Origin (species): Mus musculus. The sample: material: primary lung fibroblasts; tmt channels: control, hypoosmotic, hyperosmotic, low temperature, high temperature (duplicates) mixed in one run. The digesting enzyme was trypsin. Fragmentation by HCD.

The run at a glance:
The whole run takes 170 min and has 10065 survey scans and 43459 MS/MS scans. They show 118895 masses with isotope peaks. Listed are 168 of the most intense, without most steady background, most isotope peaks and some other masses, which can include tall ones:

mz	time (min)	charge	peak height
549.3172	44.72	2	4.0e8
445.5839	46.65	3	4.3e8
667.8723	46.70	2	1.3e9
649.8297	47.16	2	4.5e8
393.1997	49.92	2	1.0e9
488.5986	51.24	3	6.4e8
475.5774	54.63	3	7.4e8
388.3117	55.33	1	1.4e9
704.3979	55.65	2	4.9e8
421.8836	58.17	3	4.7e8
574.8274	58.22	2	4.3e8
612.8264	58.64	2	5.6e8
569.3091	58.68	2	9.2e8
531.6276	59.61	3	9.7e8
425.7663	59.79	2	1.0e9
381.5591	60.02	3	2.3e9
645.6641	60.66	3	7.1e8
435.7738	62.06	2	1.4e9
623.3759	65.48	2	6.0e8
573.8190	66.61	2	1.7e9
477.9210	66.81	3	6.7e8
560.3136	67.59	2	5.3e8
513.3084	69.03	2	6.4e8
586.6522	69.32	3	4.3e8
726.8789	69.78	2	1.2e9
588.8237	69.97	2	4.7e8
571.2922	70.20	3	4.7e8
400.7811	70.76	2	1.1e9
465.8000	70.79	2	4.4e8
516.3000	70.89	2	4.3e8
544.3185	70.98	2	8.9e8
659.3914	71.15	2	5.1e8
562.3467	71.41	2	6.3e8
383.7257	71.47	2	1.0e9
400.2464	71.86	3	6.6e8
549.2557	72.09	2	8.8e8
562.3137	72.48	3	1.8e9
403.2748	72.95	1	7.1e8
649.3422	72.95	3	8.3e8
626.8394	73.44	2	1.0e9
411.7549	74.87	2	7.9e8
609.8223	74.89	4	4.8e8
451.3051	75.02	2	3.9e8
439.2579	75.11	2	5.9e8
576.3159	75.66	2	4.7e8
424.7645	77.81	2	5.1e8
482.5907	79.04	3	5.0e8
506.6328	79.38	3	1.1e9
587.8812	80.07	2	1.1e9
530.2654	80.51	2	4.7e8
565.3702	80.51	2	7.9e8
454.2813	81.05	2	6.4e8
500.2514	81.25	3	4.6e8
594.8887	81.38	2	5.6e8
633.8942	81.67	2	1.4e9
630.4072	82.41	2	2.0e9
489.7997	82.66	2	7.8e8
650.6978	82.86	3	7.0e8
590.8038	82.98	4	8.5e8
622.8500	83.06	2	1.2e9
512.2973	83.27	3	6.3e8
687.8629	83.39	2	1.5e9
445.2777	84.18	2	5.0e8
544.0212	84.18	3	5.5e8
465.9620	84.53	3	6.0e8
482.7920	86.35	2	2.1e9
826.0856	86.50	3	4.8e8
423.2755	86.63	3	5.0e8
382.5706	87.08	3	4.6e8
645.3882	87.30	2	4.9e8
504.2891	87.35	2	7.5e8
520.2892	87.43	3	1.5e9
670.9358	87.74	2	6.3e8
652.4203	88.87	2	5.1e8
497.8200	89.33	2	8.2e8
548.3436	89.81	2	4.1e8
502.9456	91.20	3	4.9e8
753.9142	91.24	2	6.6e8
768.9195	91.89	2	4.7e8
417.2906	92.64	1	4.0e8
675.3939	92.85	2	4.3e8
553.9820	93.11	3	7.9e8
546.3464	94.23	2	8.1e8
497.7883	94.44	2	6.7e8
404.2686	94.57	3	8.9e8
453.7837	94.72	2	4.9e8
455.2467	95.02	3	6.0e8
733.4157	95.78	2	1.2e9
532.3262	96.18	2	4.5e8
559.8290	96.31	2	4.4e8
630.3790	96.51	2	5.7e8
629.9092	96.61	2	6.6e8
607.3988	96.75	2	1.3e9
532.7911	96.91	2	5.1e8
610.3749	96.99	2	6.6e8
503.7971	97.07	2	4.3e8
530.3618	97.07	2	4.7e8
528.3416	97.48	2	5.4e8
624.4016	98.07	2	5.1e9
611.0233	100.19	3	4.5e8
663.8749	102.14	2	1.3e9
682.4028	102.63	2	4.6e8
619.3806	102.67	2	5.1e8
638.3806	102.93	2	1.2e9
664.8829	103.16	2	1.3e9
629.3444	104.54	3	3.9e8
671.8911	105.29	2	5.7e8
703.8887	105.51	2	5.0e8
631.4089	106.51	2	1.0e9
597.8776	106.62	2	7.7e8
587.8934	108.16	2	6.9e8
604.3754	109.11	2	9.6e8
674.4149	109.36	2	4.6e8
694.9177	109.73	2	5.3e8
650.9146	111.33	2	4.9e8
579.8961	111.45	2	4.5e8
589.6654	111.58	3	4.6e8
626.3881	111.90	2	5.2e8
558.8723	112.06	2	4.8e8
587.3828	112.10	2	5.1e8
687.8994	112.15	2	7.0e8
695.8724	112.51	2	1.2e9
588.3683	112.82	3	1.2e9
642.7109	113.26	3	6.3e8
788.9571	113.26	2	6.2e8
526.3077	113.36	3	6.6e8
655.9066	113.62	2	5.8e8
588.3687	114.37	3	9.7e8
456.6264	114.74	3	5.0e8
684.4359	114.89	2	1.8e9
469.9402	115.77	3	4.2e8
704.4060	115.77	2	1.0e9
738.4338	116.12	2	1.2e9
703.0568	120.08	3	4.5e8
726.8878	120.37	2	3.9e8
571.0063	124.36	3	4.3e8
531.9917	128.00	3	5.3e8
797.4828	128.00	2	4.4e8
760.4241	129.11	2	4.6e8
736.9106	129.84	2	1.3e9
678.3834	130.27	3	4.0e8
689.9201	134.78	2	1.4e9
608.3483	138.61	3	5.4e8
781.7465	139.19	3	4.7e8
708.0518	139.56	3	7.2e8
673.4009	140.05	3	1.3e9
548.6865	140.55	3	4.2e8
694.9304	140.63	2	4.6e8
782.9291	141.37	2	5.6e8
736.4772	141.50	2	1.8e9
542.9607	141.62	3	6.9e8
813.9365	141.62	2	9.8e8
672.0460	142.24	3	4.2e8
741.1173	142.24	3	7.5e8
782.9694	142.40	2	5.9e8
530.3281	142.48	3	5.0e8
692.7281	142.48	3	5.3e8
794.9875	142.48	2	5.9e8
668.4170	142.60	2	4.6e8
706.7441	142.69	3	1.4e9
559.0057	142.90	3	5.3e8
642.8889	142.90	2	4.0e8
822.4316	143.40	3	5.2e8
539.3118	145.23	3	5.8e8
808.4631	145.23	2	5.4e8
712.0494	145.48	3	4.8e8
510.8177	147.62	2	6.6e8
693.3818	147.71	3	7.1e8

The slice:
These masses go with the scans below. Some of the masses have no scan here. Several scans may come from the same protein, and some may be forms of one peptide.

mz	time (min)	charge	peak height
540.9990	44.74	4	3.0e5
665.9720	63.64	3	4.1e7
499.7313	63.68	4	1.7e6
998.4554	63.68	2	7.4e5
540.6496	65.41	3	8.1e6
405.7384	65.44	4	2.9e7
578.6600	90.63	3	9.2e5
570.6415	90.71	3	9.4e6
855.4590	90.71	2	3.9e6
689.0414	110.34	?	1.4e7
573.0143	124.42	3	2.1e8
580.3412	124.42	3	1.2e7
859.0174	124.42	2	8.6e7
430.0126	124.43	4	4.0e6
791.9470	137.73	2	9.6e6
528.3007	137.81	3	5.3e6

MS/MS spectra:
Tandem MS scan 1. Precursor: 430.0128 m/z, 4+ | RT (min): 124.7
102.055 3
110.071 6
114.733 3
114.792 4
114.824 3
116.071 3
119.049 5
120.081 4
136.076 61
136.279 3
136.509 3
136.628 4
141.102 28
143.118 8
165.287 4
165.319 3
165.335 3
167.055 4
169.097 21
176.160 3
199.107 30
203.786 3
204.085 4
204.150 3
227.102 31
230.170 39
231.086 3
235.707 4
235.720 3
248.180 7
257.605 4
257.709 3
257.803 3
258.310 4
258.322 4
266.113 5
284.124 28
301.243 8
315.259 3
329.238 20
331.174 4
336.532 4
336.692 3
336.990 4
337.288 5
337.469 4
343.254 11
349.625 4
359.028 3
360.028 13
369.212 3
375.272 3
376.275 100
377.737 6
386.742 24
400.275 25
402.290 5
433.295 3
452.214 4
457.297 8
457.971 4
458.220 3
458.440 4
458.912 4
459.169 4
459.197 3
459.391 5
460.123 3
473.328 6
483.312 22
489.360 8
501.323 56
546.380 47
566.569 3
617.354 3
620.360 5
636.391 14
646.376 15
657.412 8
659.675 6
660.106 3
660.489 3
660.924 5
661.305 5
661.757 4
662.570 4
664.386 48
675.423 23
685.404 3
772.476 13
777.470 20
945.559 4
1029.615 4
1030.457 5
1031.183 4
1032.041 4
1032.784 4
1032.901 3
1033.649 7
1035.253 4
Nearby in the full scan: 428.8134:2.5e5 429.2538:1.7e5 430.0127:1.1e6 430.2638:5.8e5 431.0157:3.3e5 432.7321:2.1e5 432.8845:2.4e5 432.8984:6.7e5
Explained peaks:
376.275  y1 +K[TMT6plex]
489.360  y2 +L
546.380  y3 +G
675.423  y4 +E
772.476  y5 +P
386.742  y5^2
329.238  b1 +[TMT6plex]-V
400.275  b2 +A
501.323  b3 +T
664.386  b4 +Y
777.470  b5 +L
945.559  b7 +PA
657.412  y4-H2O
377.737  y5-H2O^2
483.312  b3-H2O
646.376  b4-H2O
301.243  a1
473.328  a3
636.391  a4
141.102  int(PA-CO)
169.097  int(PA)
199.107  int(PE-CO)
227.102  int(PE)
266.113  int(PEG-H2O)
284.124  int(PEG)
452.214  int(PAPEG)
102.055  imm. E
136.076  imm. Y
230.170  tag ion
Interpretation: [TMT6plex]-VATYLPAPEGLK[TMT6plex] (99%)

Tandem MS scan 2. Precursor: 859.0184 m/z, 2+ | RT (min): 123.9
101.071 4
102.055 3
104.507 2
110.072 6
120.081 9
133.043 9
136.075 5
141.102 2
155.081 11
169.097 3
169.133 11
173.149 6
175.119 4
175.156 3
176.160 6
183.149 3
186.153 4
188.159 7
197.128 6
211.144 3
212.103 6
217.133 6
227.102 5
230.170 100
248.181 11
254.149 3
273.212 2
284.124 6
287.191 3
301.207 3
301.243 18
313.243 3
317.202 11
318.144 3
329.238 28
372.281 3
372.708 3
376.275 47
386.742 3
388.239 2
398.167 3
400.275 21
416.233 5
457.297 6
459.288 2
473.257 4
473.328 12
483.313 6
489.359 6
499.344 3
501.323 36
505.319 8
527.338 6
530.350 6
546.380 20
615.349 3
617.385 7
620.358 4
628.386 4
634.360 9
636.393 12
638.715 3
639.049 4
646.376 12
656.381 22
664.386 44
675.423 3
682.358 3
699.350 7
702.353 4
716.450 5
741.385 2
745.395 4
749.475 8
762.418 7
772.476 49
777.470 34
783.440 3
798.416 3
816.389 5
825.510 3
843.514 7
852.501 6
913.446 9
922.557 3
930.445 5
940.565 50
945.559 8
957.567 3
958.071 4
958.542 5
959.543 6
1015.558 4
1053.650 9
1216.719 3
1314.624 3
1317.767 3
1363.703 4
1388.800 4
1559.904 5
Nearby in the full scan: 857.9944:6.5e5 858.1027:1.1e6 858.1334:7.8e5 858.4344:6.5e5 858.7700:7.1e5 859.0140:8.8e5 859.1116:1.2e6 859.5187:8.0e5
Same neutral mass as scan 1, in a different charge state. Shared peaks include that scan's b4, b5, b7, y1, y2, y3, y4 and y5.
Explained peaks:
376.275  y1 +K[TMT6plex]
489.359  y2 +L
546.380  y3 +G
675.423  y4 +E
772.476  y5 +P
843.514  y6 +A
940.565  y7 +P
1053.650  y8 +L
1216.719  y9 +Y
1317.767  y10 +T
1388.800  y11 +A
329.238  b1 +[TMT6plex]-V
400.275  b2 +A
501.323  b3 +T
664.386  b4 +Y
777.470  b5 +L
945.559  b7 +PA
825.510  y6-H2O
922.557  y7-H2O
483.313  b3-H2O
646.376  b4-H2O
301.243  a1
372.281  a2
473.328  a3
636.393  a4
749.475  a5
141.102  int(PA-CO)
169.097  int(PA)
183.149  int(LP-CO)
211.144  int(LP)
227.102  int(PE)
284.124  int(PEG)
102.055  imm. E
136.075  imm. Y
230.170  tag ion
Interpretation: [TMT6plex]-VATYLPAPEGLK[TMT6plex] (99%)

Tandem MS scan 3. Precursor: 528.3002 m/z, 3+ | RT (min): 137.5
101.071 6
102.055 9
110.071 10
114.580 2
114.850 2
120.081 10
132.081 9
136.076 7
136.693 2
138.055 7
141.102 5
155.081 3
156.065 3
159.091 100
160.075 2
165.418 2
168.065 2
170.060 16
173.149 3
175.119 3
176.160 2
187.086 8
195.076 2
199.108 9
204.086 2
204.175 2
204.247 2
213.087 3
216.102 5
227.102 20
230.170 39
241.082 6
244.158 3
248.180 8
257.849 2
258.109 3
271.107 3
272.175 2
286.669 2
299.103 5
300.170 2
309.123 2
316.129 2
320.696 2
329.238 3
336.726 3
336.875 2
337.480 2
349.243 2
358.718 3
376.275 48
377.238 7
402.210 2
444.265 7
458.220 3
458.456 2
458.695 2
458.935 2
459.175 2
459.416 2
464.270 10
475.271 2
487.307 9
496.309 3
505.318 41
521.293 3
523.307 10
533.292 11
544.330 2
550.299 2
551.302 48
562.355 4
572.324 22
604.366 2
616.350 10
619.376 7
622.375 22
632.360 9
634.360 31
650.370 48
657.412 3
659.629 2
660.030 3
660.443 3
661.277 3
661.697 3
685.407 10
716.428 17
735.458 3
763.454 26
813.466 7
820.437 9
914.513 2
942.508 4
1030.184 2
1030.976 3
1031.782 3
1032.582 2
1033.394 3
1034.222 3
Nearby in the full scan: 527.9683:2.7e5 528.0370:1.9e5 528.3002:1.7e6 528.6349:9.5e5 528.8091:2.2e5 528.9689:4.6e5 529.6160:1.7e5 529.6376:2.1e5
Explained peaks:
376.275  y1 +K[TMT6plex]
505.318  y2 +E
634.360  y3 +E
820.437  y4 +W
1032.582  y6 +VL
377.238  b1 +[TMT6plex]-F
464.270  b2 +S
551.302  b3 +S
650.370  b4 +V
763.454  b5 +L
487.307  y2-H2O
244.158  y2-H2O^2
616.350  y3-H2O
402.210  y4-NH3^2
533.292  b3-H2O
632.360  b4-H2O
349.243  a1
523.307  a3
622.375  a4
735.458  a5
272.175  int(LW-CO)
300.170  int(LW)
316.129  int(WE)
102.055  imm. E
120.081  imm. F
159.091  imm. W
230.170  tag ion
Interpretation: [TMT6plex]-FSSVLWEEK[TMT6plex] (99%)

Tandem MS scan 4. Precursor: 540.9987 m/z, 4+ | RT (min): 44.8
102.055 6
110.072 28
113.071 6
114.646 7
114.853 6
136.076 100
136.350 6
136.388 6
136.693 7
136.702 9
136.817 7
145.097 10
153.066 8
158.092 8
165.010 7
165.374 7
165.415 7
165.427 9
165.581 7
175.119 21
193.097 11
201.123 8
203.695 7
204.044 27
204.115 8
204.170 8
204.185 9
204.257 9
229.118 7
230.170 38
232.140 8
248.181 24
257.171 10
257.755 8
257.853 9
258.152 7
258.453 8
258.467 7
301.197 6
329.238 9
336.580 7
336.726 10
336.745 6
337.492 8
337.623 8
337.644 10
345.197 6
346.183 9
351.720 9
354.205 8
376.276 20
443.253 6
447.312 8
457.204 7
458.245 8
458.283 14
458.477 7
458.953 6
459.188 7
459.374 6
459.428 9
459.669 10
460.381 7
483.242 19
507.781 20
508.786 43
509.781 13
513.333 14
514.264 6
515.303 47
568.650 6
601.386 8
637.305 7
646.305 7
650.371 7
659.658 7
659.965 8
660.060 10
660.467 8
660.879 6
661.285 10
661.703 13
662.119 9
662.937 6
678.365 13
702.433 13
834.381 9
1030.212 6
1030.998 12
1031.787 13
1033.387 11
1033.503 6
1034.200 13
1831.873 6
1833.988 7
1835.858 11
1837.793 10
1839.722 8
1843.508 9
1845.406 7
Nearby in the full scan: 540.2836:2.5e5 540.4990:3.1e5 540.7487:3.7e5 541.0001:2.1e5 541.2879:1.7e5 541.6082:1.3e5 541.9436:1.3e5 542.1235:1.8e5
Explained peaks:
175.119  y1 +R
232.140  y2 +G
346.183  y3 +N
483.242  y4 +H
646.305  y5 +Y
329.238  b1 +[TMT6plex]-V
458.283  b2 +E
515.303  b3 +G
678.365  b4 +Y
158.092  y1-NH3
650.371  a4
102.055  imm. E
110.072  imm. H
136.076  imm. Y
230.170  tag ion
Interpretation: [TMT6plex]-VEGYSGTAGDSM[Oxidation]NYHNGR with an M+1 precursor (98%)

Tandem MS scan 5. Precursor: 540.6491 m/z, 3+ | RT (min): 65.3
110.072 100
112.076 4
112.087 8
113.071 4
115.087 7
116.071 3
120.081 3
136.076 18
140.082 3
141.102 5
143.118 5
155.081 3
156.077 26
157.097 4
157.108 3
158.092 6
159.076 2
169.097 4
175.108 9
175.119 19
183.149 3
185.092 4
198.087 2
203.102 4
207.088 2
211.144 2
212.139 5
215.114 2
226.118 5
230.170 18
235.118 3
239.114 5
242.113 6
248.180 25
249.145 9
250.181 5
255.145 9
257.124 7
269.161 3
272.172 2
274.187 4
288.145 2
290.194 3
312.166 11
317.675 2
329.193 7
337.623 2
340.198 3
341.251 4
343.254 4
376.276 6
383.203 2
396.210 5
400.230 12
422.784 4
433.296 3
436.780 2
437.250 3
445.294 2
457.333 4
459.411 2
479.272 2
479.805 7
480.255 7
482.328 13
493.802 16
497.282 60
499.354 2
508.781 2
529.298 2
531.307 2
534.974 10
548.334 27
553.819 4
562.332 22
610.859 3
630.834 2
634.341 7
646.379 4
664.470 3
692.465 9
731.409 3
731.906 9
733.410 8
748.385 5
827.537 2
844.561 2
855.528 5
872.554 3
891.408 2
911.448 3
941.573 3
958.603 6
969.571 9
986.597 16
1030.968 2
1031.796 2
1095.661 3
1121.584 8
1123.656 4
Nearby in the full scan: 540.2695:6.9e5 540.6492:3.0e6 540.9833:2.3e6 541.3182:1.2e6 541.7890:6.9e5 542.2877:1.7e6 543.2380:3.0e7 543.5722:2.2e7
Explained peaks:
175.119  y1 +R
272.172  y2 +P
329.193  y3 +G
400.230  y4 +A
497.282  y5 +P
249.145  y5^2
634.341  y6 +H
317.675  y6^2
748.385  y7 +N
911.448  y8 +Y
1121.584  y10 +PL
343.254  b1 +[TMT6plex]-L
499.354  b2 +R
250.181  b2^2
872.554  b5 +PLY
436.780  b5^2
986.597  b6 +N
493.802  b6^2
1123.656  b7 +H
562.332  b7^2
610.859  b8^2 +P
646.379  b9^2 +A
157.108  y1-H2O
158.092  y1-NH3
255.145  y2-NH3
312.166  y3-NH3
383.203  y4-NH3
480.255  y5-NH3
630.834  y11-NH3^2
482.328  b2-NH3
290.194  b3-NH3^2
692.465  b4-NH3
855.528  b5-NH3
969.571  b6-NH3
553.819  b7-NH3^2
844.561  a5
958.603  a6
1095.661  a7
534.974  precursor-NH3^3
141.102  int(PA-CO)
155.081  int(GP)
169.097  int(PA)
183.149  int(PL-CO)
211.144  int(PL)
226.118  int(PAG)
235.118  int(HP)
110.072  imm. H
112.087  imm. R-NH3
136.076  imm. Y
230.170  tag ion
Interpretation: [TMT6plex]-LRPLYNHPAGPR (99%)

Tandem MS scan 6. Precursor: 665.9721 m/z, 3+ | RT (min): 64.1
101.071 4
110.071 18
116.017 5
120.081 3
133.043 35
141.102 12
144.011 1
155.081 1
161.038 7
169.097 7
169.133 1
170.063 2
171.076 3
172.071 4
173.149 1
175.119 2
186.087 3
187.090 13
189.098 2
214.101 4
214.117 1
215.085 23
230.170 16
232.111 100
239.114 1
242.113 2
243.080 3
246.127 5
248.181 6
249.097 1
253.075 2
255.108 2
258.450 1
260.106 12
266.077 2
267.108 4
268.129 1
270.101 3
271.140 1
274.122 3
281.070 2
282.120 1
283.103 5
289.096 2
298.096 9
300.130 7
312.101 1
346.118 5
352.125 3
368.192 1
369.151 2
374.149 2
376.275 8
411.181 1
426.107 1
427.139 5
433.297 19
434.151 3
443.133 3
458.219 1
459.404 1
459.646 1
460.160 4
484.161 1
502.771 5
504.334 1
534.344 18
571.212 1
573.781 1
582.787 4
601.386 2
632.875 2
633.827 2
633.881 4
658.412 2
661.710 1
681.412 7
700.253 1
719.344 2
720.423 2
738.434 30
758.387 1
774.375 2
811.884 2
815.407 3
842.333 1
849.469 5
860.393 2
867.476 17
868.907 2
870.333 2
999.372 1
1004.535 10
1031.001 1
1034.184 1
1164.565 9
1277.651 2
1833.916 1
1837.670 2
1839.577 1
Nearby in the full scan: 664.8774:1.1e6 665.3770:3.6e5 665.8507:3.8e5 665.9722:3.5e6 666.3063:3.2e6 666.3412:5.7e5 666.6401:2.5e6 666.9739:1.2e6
Explained peaks:
376.275  y1 +K[TMT6plex]
433.297  y2 +G
534.344  y3 +T
681.412  y4 +F
738.434  y5 +G
867.476  y6 +E
1004.535  y7 +H
502.771  y7^2
1164.565  y8 +C[Carbamidomethyl]
582.787  y8^2
1277.651  y9 +I
719.344  y10^2 +C[Carbamidomethyl]
811.884  y12^2 +GQ
868.907  y13^2 +N
260.106  b2 +C[Carbamidomethyl]V
374.149  b3 +N
720.423  y5-H2O
849.469  y6-H2O
573.781  y8-H2O^2
860.393  y13-NH3^2
133.043  a1
232.111  a2
172.071  int(NG)
186.087  int(GQ)
214.117  int(VN)
239.114  int(HE-CO)
246.127  int(C[Carbamidomethyl]I-CO)
249.097  int(HE-H2O)
267.108  int(HE)
270.101  int(C[Carbamidomethyl]H-CO)
271.140  int(VNG)
274.122  int(C[Carbamidomethyl]I)
289.096  int(QC[Carbamidomethyl])
298.096  int(C[Carbamidomethyl]H)
300.130  int(NGQ)
346.118  int(GQC[Carbamidomethyl])
411.181  int(IC[Carbamidomethyl]H)
427.139  int(C[Carbamidomethyl]HE)
434.151  int(C[Carbamidomethyl]IC[Carbamidomethyl])
460.160  int(NGQC[Carbamidomethyl])
484.161  int(C[Carbamidomethyl]HEG)
571.212  int(C[Carbamidomethyl]IC[Carbamidomethyl]H)
101.071  imm. Q
110.071  imm. H
120.081  imm. F
230.170  tag ion
Interpretation: C[Carbamidomethyl]VNGQC[Carbamidomethyl]IC[Carbamidomethyl]HEGFTGK[TMT6plex] (99%)

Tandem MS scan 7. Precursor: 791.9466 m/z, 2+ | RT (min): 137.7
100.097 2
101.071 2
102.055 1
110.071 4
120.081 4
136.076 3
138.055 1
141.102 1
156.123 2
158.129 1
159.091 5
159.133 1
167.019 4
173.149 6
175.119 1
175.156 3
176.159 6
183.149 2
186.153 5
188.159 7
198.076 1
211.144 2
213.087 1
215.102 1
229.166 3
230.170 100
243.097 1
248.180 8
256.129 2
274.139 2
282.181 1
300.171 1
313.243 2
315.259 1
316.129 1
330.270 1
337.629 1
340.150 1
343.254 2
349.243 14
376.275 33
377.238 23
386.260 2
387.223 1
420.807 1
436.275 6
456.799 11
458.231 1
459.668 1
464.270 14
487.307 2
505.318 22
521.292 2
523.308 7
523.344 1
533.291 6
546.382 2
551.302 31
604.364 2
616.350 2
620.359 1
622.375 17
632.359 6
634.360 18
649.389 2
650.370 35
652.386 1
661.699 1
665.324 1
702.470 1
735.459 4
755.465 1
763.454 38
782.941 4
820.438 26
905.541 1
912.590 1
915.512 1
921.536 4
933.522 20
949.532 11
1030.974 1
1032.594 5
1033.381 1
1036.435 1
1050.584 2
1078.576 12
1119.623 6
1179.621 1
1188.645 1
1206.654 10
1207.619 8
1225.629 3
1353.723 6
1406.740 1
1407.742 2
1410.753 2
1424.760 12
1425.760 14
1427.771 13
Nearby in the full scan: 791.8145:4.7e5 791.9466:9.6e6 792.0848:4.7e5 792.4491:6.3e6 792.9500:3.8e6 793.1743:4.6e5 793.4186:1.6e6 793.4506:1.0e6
Same neutral mass as scan 3, at another charge and at about the same time. The peaks in common include scan 3's b3, b4, b5, y1, y2, y3, y4 and y6.
Explained peaks:
376.275  y1 +K[TMT6plex]
505.318  y2 +E
634.360  y3 +E
820.438  y4 +W
933.522  y5 +L
1032.594  y6 +V
1119.623  y7 +S
1206.654  y8 +S
377.238  b1 +[TMT6plex]-F
464.270  b2 +S
551.302  b3 +S
650.370  b4 +V
763.454  b5 +L
949.532  b6 +W
1078.576  b7 +E
1207.619  b8 +E
487.307  y2-H2O
616.350  y3-H2O
915.512  y5-H2O
1188.645  y8-H2O
533.291  b3-H2O
632.359  b4-H2O
349.243  a1
436.275  a2
523.308  a3
622.375  a4
735.459  a5
921.536  a6
1050.584  a7
1179.621  a8
782.941  precursor-H2O^2
256.129  int(SSV-H2O)
274.139  int(SSV)
300.171  int(LW)
316.129  int(WE)
387.223  int(SSVL)
102.055  imm. E
120.081  imm. F
159.091  imm. W
230.170  tag ion
Interpretation: [TMT6plex]-FSSVLWEEK[TMT6plex] (99%)

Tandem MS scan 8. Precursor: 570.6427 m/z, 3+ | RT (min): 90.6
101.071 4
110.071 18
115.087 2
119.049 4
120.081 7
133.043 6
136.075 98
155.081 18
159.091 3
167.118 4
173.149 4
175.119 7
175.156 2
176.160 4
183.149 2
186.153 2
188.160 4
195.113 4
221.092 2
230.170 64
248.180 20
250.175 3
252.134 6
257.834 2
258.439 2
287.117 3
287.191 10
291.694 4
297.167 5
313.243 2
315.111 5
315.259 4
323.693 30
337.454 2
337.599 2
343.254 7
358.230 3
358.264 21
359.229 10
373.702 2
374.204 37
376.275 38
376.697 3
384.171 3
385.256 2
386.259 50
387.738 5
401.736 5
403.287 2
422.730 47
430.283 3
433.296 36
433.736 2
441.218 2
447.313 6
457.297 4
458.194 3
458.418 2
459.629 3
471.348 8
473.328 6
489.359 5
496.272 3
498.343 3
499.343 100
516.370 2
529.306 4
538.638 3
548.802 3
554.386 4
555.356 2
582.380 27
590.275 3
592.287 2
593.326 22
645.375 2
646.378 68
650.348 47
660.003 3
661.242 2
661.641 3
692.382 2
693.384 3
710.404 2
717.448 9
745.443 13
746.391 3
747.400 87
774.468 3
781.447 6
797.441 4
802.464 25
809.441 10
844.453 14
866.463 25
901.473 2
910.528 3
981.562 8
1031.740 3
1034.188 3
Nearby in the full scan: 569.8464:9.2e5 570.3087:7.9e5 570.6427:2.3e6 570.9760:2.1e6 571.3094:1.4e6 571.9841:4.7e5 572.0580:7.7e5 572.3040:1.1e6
Explained peaks:
376.275  y1 +K[TMT6plex]
433.296  y2 +G
593.326  y3 +C[Carbamidomethyl]
297.167  y3^2
650.348  y4 +G
747.400  y5 +P
374.204  y5^2
844.453  y6 +P
422.730  y6^2
901.473  y7 +G
287.191  b1 +[TMT6plex]-G
386.259  b2 +V
499.343  b3 +L
646.378  b4 +M[Oxidation]
809.441  b5 +Y
866.463  b6 +G
582.380  b4-CH4SO
745.443  b5-CH4SO
802.464  b6-CH4SO
358.264  a2
471.348  a3
781.447  a5
155.081  int(GP)
167.118  int(PP-CO)
195.113  int(PP)
221.092  int(YG)
252.134  int(GPP)
315.111  int(PGC[Carbamidomethyl])
133.043  imm. C(cam)
136.075  imm. Y
230.170  tag ion
Interpretation: [TMT6plex]-GVLM[Oxidation]YGPPGC[Carbamidomethyl]GK[TMT6plex] (99%)

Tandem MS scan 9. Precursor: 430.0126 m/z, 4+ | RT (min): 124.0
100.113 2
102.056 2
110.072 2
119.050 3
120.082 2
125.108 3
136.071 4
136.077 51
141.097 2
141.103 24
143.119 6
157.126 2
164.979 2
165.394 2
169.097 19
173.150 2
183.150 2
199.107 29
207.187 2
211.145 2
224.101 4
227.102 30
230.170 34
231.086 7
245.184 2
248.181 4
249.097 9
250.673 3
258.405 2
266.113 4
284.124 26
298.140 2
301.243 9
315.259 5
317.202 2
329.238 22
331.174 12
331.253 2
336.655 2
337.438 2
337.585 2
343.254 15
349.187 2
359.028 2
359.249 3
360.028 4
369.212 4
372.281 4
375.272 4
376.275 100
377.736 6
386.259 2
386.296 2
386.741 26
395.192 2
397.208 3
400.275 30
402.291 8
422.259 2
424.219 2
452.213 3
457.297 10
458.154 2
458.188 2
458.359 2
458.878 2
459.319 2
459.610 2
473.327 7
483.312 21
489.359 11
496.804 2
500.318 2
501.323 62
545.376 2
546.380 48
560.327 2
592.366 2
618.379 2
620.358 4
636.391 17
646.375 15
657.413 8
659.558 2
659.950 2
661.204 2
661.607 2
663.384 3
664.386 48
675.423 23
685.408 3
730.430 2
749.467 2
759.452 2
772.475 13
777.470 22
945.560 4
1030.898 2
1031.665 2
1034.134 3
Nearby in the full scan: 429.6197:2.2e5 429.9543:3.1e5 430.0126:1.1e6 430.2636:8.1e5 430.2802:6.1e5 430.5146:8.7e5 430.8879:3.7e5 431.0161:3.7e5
Same precursor as scan 1. Shared peaks include that scan's b5, b7, y1, y2, y3, y4, y5 and y5^2.
Explained peaks:
376.275  y1 +K[TMT6plex]
489.359  y2 +L
245.184  y2^2
546.380  y3 +G
675.423  y4 +E
772.475  y5 +P
386.741  y5^2
422.259  y6^2 +A
329.238  b1 +[TMT6plex]-V
400.275  b2 +A
501.323  b3 +T
664.386  b4 +Y
777.470  b5 +L
945.560  b7 +PA
359.249  y1-NH3
657.413  y4-H2O
377.736  y5-H2O^2
483.312  b3-H2O
646.375  b4-H2O
759.452  b5-H2O
301.243  a1
372.281  a2
473.327  a3
636.391  a4
141.103  int(PA-CO)
169.097  int(PA)
183.150  int(LP-CO)
199.107  int(PE-CO)
211.145  int(LP)
227.102  int(PE)
266.113  int(PEG-H2O)
284.124  int(PEG)
298.140  int(APE)
395.192  int(PAPE)
397.208  int(PEGL)
452.213  int(PAPEG)
102.056  imm. E
136.077  imm. Y
230.170  tag ion
Interpretation: [TMT6plex]-VATYLPAPEGLK[TMT6plex] (99%)

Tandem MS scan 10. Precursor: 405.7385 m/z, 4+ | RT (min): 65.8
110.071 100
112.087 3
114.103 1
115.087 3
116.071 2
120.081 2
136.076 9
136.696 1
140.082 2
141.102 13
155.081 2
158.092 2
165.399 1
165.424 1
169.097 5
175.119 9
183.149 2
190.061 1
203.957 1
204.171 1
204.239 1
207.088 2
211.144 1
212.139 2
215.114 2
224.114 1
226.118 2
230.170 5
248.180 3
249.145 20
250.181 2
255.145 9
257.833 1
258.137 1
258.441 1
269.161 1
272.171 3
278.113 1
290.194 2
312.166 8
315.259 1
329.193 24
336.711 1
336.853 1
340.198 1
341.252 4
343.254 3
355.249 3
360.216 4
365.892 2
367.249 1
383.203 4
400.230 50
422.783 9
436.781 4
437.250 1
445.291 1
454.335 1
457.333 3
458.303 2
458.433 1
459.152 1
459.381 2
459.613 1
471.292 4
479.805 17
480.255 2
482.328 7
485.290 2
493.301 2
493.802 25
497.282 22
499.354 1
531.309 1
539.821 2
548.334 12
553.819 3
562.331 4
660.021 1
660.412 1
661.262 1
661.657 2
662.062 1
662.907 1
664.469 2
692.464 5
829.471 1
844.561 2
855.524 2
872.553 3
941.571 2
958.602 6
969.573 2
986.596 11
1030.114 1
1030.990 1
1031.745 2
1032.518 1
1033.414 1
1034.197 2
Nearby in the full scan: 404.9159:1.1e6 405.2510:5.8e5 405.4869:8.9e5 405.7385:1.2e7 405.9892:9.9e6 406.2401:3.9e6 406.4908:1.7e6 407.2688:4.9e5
The same neutral mass as scan 5, in a different charge state. The peaks in common include that scan's b6^2, b7^2, y1, y2, y3, y4, y5 and y5^2.
Explained peaks:
175.119  y1 +R
272.171  y2 +P
329.193  y3 +G
400.230  y4 +A
497.282  y5 +P
249.145  y5^2
343.254  b1 +[TMT6plex]-L
499.354  b2 +R
250.181  b2^2
355.249  b4^2 +PL
872.553  b5 +Y
436.781  b5^2
986.596  b6 +N
493.802  b6^2
562.331  b7^2 +H
158.092  y1-NH3
255.145  y2-NH3
312.166  y3-NH3
383.203  y4-NH3
480.255  y5-NH3
482.328  b2-NH3
290.194  b3-NH3^2
692.464  b4-NH3
855.524  b5-NH3
969.573  b6-NH3
485.290  b6-NH3^2
553.819  b7-NH3^2
315.259  a1
844.561  a5
958.602  a6
141.102  int(PA-CO)
155.081  int(GP)
169.097  int(PA)
183.149  int(PL-CO)
211.144  int(PL)
226.118  int(PAG)
278.113  int(YN)
110.071  imm. H
112.087  imm. R-NH3
136.076  imm. Y
230.170  tag ion
Interpretation: [TMT6plex]-LRPLYNHPAGPR (99%)

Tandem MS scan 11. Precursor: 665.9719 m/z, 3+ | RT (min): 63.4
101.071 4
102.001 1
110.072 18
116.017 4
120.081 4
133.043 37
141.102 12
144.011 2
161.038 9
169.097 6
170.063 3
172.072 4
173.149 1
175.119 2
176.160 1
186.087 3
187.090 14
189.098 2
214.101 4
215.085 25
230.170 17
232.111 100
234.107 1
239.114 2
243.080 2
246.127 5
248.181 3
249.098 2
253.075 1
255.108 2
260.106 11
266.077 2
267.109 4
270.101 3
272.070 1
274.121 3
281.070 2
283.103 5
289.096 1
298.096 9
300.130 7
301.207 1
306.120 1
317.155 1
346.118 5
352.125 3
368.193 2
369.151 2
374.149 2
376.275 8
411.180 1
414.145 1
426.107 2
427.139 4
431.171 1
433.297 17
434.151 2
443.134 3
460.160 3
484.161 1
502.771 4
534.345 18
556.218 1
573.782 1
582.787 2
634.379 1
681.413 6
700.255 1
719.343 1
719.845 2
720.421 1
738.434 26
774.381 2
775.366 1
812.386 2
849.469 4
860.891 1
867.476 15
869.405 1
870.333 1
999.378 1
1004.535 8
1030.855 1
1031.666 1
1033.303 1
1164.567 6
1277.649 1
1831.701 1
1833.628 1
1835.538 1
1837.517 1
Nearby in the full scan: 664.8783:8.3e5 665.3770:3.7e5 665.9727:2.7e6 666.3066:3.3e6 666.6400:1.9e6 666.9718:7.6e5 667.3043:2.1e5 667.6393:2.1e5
Same precursor as scan 6. The peaks in common include scan 6's y5, y6, y7, y7^2, y8, y8^2, y9 and y10^2.
Explained peaks:
376.275  y1 +K[TMT6plex]
433.297  y2 +G
534.345  y3 +T
681.413  y4 +F
738.434  y5 +G
867.476  y6 +E
1004.535  y7 +H
502.771  y7^2
1164.567  y8 +C[Carbamidomethyl]
582.787  y8^2
1277.649  y9 +I
719.343  y10^2 +C[Carbamidomethyl]
260.106  b2 +C[Carbamidomethyl]V
374.149  b3 +N
431.171  b4 +G
720.421  y5-H2O
849.469  y6-H2O
573.782  y8-H2O^2
414.145  b4-NH3
556.218  b9-H2O^2
133.043  a1
232.111  a2
172.072  int(NG)
186.087  int(GQ)
239.114  int(HE-CO)
246.127  int(C[Carbamidomethyl]I-CO)
249.098  int(HE-H2O)
267.109  int(HE)
270.101  int(C[Carbamidomethyl]H-CO)
274.121  int(C[Carbamidomethyl]I)
289.096  int(QC[Carbamidomethyl])
298.096  int(C[Carbamidomethyl]H)
300.130  int(NGQ)
346.118  int(GQC[Carbamidomethyl])
411.180  int(IC[Carbamidomethyl]H)
427.139  int(C[Carbamidomethyl]HE)
434.151  int(C[Carbamidomethyl]IC[Carbamidomethyl])
460.160  int(NGQC[Carbamidomethyl])
484.161  int(C[Carbamidomethyl]HEG)
101.071  imm. Q
110.072  imm. H
120.081  imm. F
230.170  tag ion
719.845  y10^2 13C
Interpretation: C[Carbamidomethyl]VNGQC[Carbamidomethyl]IC[Carbamidomethyl]HEGFTGK[TMT6plex] (99%)

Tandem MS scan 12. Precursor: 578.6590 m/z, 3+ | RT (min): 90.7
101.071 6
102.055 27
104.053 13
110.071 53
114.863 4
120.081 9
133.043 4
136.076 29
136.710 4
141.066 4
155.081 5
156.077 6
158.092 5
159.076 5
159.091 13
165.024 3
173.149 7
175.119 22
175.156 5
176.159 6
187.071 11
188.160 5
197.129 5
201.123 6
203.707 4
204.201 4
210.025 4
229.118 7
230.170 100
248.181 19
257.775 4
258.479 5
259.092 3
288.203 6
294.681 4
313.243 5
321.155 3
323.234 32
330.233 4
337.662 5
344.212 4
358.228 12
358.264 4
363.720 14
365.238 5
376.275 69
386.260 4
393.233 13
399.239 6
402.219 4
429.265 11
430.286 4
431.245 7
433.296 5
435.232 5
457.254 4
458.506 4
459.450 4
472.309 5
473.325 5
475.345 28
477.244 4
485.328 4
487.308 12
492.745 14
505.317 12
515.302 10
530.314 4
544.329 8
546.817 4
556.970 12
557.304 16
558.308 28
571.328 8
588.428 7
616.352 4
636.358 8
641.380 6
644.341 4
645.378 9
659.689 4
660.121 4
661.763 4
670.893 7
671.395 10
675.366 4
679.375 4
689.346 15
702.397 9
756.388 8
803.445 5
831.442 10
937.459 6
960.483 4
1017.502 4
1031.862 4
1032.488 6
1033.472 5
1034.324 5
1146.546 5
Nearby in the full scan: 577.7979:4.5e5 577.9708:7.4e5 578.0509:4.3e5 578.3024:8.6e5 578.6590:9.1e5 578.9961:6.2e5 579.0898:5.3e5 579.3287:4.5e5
Explained peaks:
376.275  y1 +K[TMT6plex]
475.345  y2 +V
588.428  y3 +L
344.212  b1 +[TMT6plex]-N
431.245  b2 +S
544.329  b3 +L
645.378  b4 +T
702.397  b5 +G
831.442  b6 +E
960.483  b7 +E
1017.502  b8 +G
1146.546  b9 +E
358.264  y1-H2O
803.445  a6
102.055  imm. E
230.170  tag ion
Interpretation: [TMT6plex]-NSLTGEEGELVK[TMT6plex] (99%)

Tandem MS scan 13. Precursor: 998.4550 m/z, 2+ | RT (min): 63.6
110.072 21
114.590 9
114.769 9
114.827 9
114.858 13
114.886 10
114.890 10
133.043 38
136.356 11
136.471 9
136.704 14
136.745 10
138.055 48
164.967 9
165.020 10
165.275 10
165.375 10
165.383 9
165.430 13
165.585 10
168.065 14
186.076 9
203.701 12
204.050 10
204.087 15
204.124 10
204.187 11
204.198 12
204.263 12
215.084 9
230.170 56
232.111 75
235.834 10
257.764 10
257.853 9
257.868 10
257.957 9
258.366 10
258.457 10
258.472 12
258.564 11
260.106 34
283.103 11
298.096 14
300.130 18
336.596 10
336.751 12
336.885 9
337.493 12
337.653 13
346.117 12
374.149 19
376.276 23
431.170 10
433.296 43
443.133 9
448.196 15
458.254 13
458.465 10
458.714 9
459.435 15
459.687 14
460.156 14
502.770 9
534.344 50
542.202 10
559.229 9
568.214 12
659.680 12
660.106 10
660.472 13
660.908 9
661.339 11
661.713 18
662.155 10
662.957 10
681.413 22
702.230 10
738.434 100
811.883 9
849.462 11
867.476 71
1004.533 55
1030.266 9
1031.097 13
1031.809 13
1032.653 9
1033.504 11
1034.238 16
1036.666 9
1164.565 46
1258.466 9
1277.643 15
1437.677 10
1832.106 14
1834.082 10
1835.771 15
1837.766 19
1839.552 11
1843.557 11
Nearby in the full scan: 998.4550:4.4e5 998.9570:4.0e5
The same neutral mass as scan 6, in a different charge state. The peaks in common include scan 6's y4, y5, y6, y7, y7^2, y8, y9 and y12^2.
Explained peaks:
376.276  y1 +K[TMT6plex]
433.296  y2 +G
534.344  y3 +T
681.413  y4 +F
738.434  y5 +G
867.476  y6 +E
1004.533  y7 +H
502.770  y7^2
1164.565  y8 +C[Carbamidomethyl]
1277.643  y9 +I
1437.677  y10 +C[Carbamidomethyl]
811.883  y12^2 +GQ
260.106  b2 +C[Carbamidomethyl]V
374.149  b3 +N
431.170  b4 +G
559.229  b5 +Q
1258.466  b10
849.462  y6-H2O
542.202  b5-NH3
702.230  b6-NH3
133.043  a1
232.111  a2
298.096  int(C[Carbamidomethyl]H)
300.130  int(NGQ)
346.117  int(GQC[Carbamidomethyl])
110.072  imm. H
230.170  tag ion
Interpretation: C[Carbamidomethyl]VNGQC[Carbamidomethyl]IC[Carbamidomethyl]HEGFTGK[TMT6plex] (99%)

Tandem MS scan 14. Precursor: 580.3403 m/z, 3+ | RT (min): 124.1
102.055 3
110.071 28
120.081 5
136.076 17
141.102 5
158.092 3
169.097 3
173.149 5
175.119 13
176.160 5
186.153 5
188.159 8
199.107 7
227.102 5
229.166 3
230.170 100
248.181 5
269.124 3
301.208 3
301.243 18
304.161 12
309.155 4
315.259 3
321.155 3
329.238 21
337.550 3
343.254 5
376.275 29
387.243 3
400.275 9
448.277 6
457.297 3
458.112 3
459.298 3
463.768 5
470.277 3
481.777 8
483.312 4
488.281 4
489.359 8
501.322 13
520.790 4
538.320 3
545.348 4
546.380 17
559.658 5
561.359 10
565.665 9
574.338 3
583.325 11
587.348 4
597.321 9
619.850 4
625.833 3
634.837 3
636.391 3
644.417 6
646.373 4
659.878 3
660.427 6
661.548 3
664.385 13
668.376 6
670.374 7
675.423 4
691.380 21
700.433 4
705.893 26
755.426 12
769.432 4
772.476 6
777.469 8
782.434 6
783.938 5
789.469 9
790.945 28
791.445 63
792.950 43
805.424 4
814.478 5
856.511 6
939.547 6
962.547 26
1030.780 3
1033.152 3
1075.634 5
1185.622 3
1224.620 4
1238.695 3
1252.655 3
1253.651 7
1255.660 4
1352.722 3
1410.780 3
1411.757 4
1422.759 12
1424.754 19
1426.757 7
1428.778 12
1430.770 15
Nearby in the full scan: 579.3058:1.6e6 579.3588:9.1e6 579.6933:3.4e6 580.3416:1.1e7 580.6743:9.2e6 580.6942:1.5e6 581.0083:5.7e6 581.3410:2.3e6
Explained peaks: none
Interpretation: not identified

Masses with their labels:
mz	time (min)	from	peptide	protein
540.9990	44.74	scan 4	[TMT6plex]-VEGYSGTAGDSM[Oxidation]NYHNGR with an M+1 precursor	Tnc
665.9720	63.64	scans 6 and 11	C[Carbamidomethyl]VNGQC[Carbamidomethyl]IC[Carbamidomethyl]HEGFTGK[TMT6plex]	Tnc
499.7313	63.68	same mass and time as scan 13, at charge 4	C[Carbamidomethyl]VNGQC[Carbamidomethyl]IC[Carbamidomethyl]HEGFTGK[TMT6plex]	Tnc
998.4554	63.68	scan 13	C[Carbamidomethyl]VNGQC[Carbamidomethyl]IC[Carbamidomethyl]HEGFTGK[TMT6plex]	Tnc
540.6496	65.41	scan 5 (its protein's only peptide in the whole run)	[TMT6plex]-LRPLYNHPAGPR	Mpc2 (rests on one peptide)
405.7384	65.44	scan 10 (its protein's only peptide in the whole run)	[TMT6plex]-LRPLYNHPAGPR	Mpc2 (rests on one peptide)
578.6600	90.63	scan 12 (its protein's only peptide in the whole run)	[TMT6plex]-NSLTGEEGELVK[TMT6plex]	Sgpp1 (rests on one peptide)
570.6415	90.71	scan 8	[TMT6plex]-GVLM[Oxidation]YGPPGC[Carbamidomethyl]GK[TMT6plex]	Psmc4
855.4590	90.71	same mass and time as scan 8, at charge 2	[TMT6plex]-GVLM[Oxidation]YGPPGC[Carbamidomethyl]GK[TMT6plex]	Psmc4
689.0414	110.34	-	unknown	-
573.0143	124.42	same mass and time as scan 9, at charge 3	[TMT6plex]-VATYLPAPEGLK[TMT6plex]	Tnc
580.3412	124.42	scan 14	unknown	-
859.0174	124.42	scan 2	[TMT6plex]-VATYLPAPEGLK[TMT6plex]	Tnc
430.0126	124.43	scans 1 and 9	[TMT6plex]-VATYLPAPEGLK[TMT6plex]	Tnc
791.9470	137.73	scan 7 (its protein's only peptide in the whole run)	[TMT6plex]-FSSVLWEEK[TMT6plex]	Dhrs4 (rests on one peptide)
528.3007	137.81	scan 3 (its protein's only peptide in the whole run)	[TMT6plex]-FSSVLWEEK[TMT6plex]	Dhrs4 (rests on one peptide)

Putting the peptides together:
- Scans 1, 2, 4, 6, 9, 11 and 13: 3 peptides of Tenascin (Tnc, Q80YX1). These scans cover residues 542-556, 708-719 and 2012-2029 of its 2110 residues.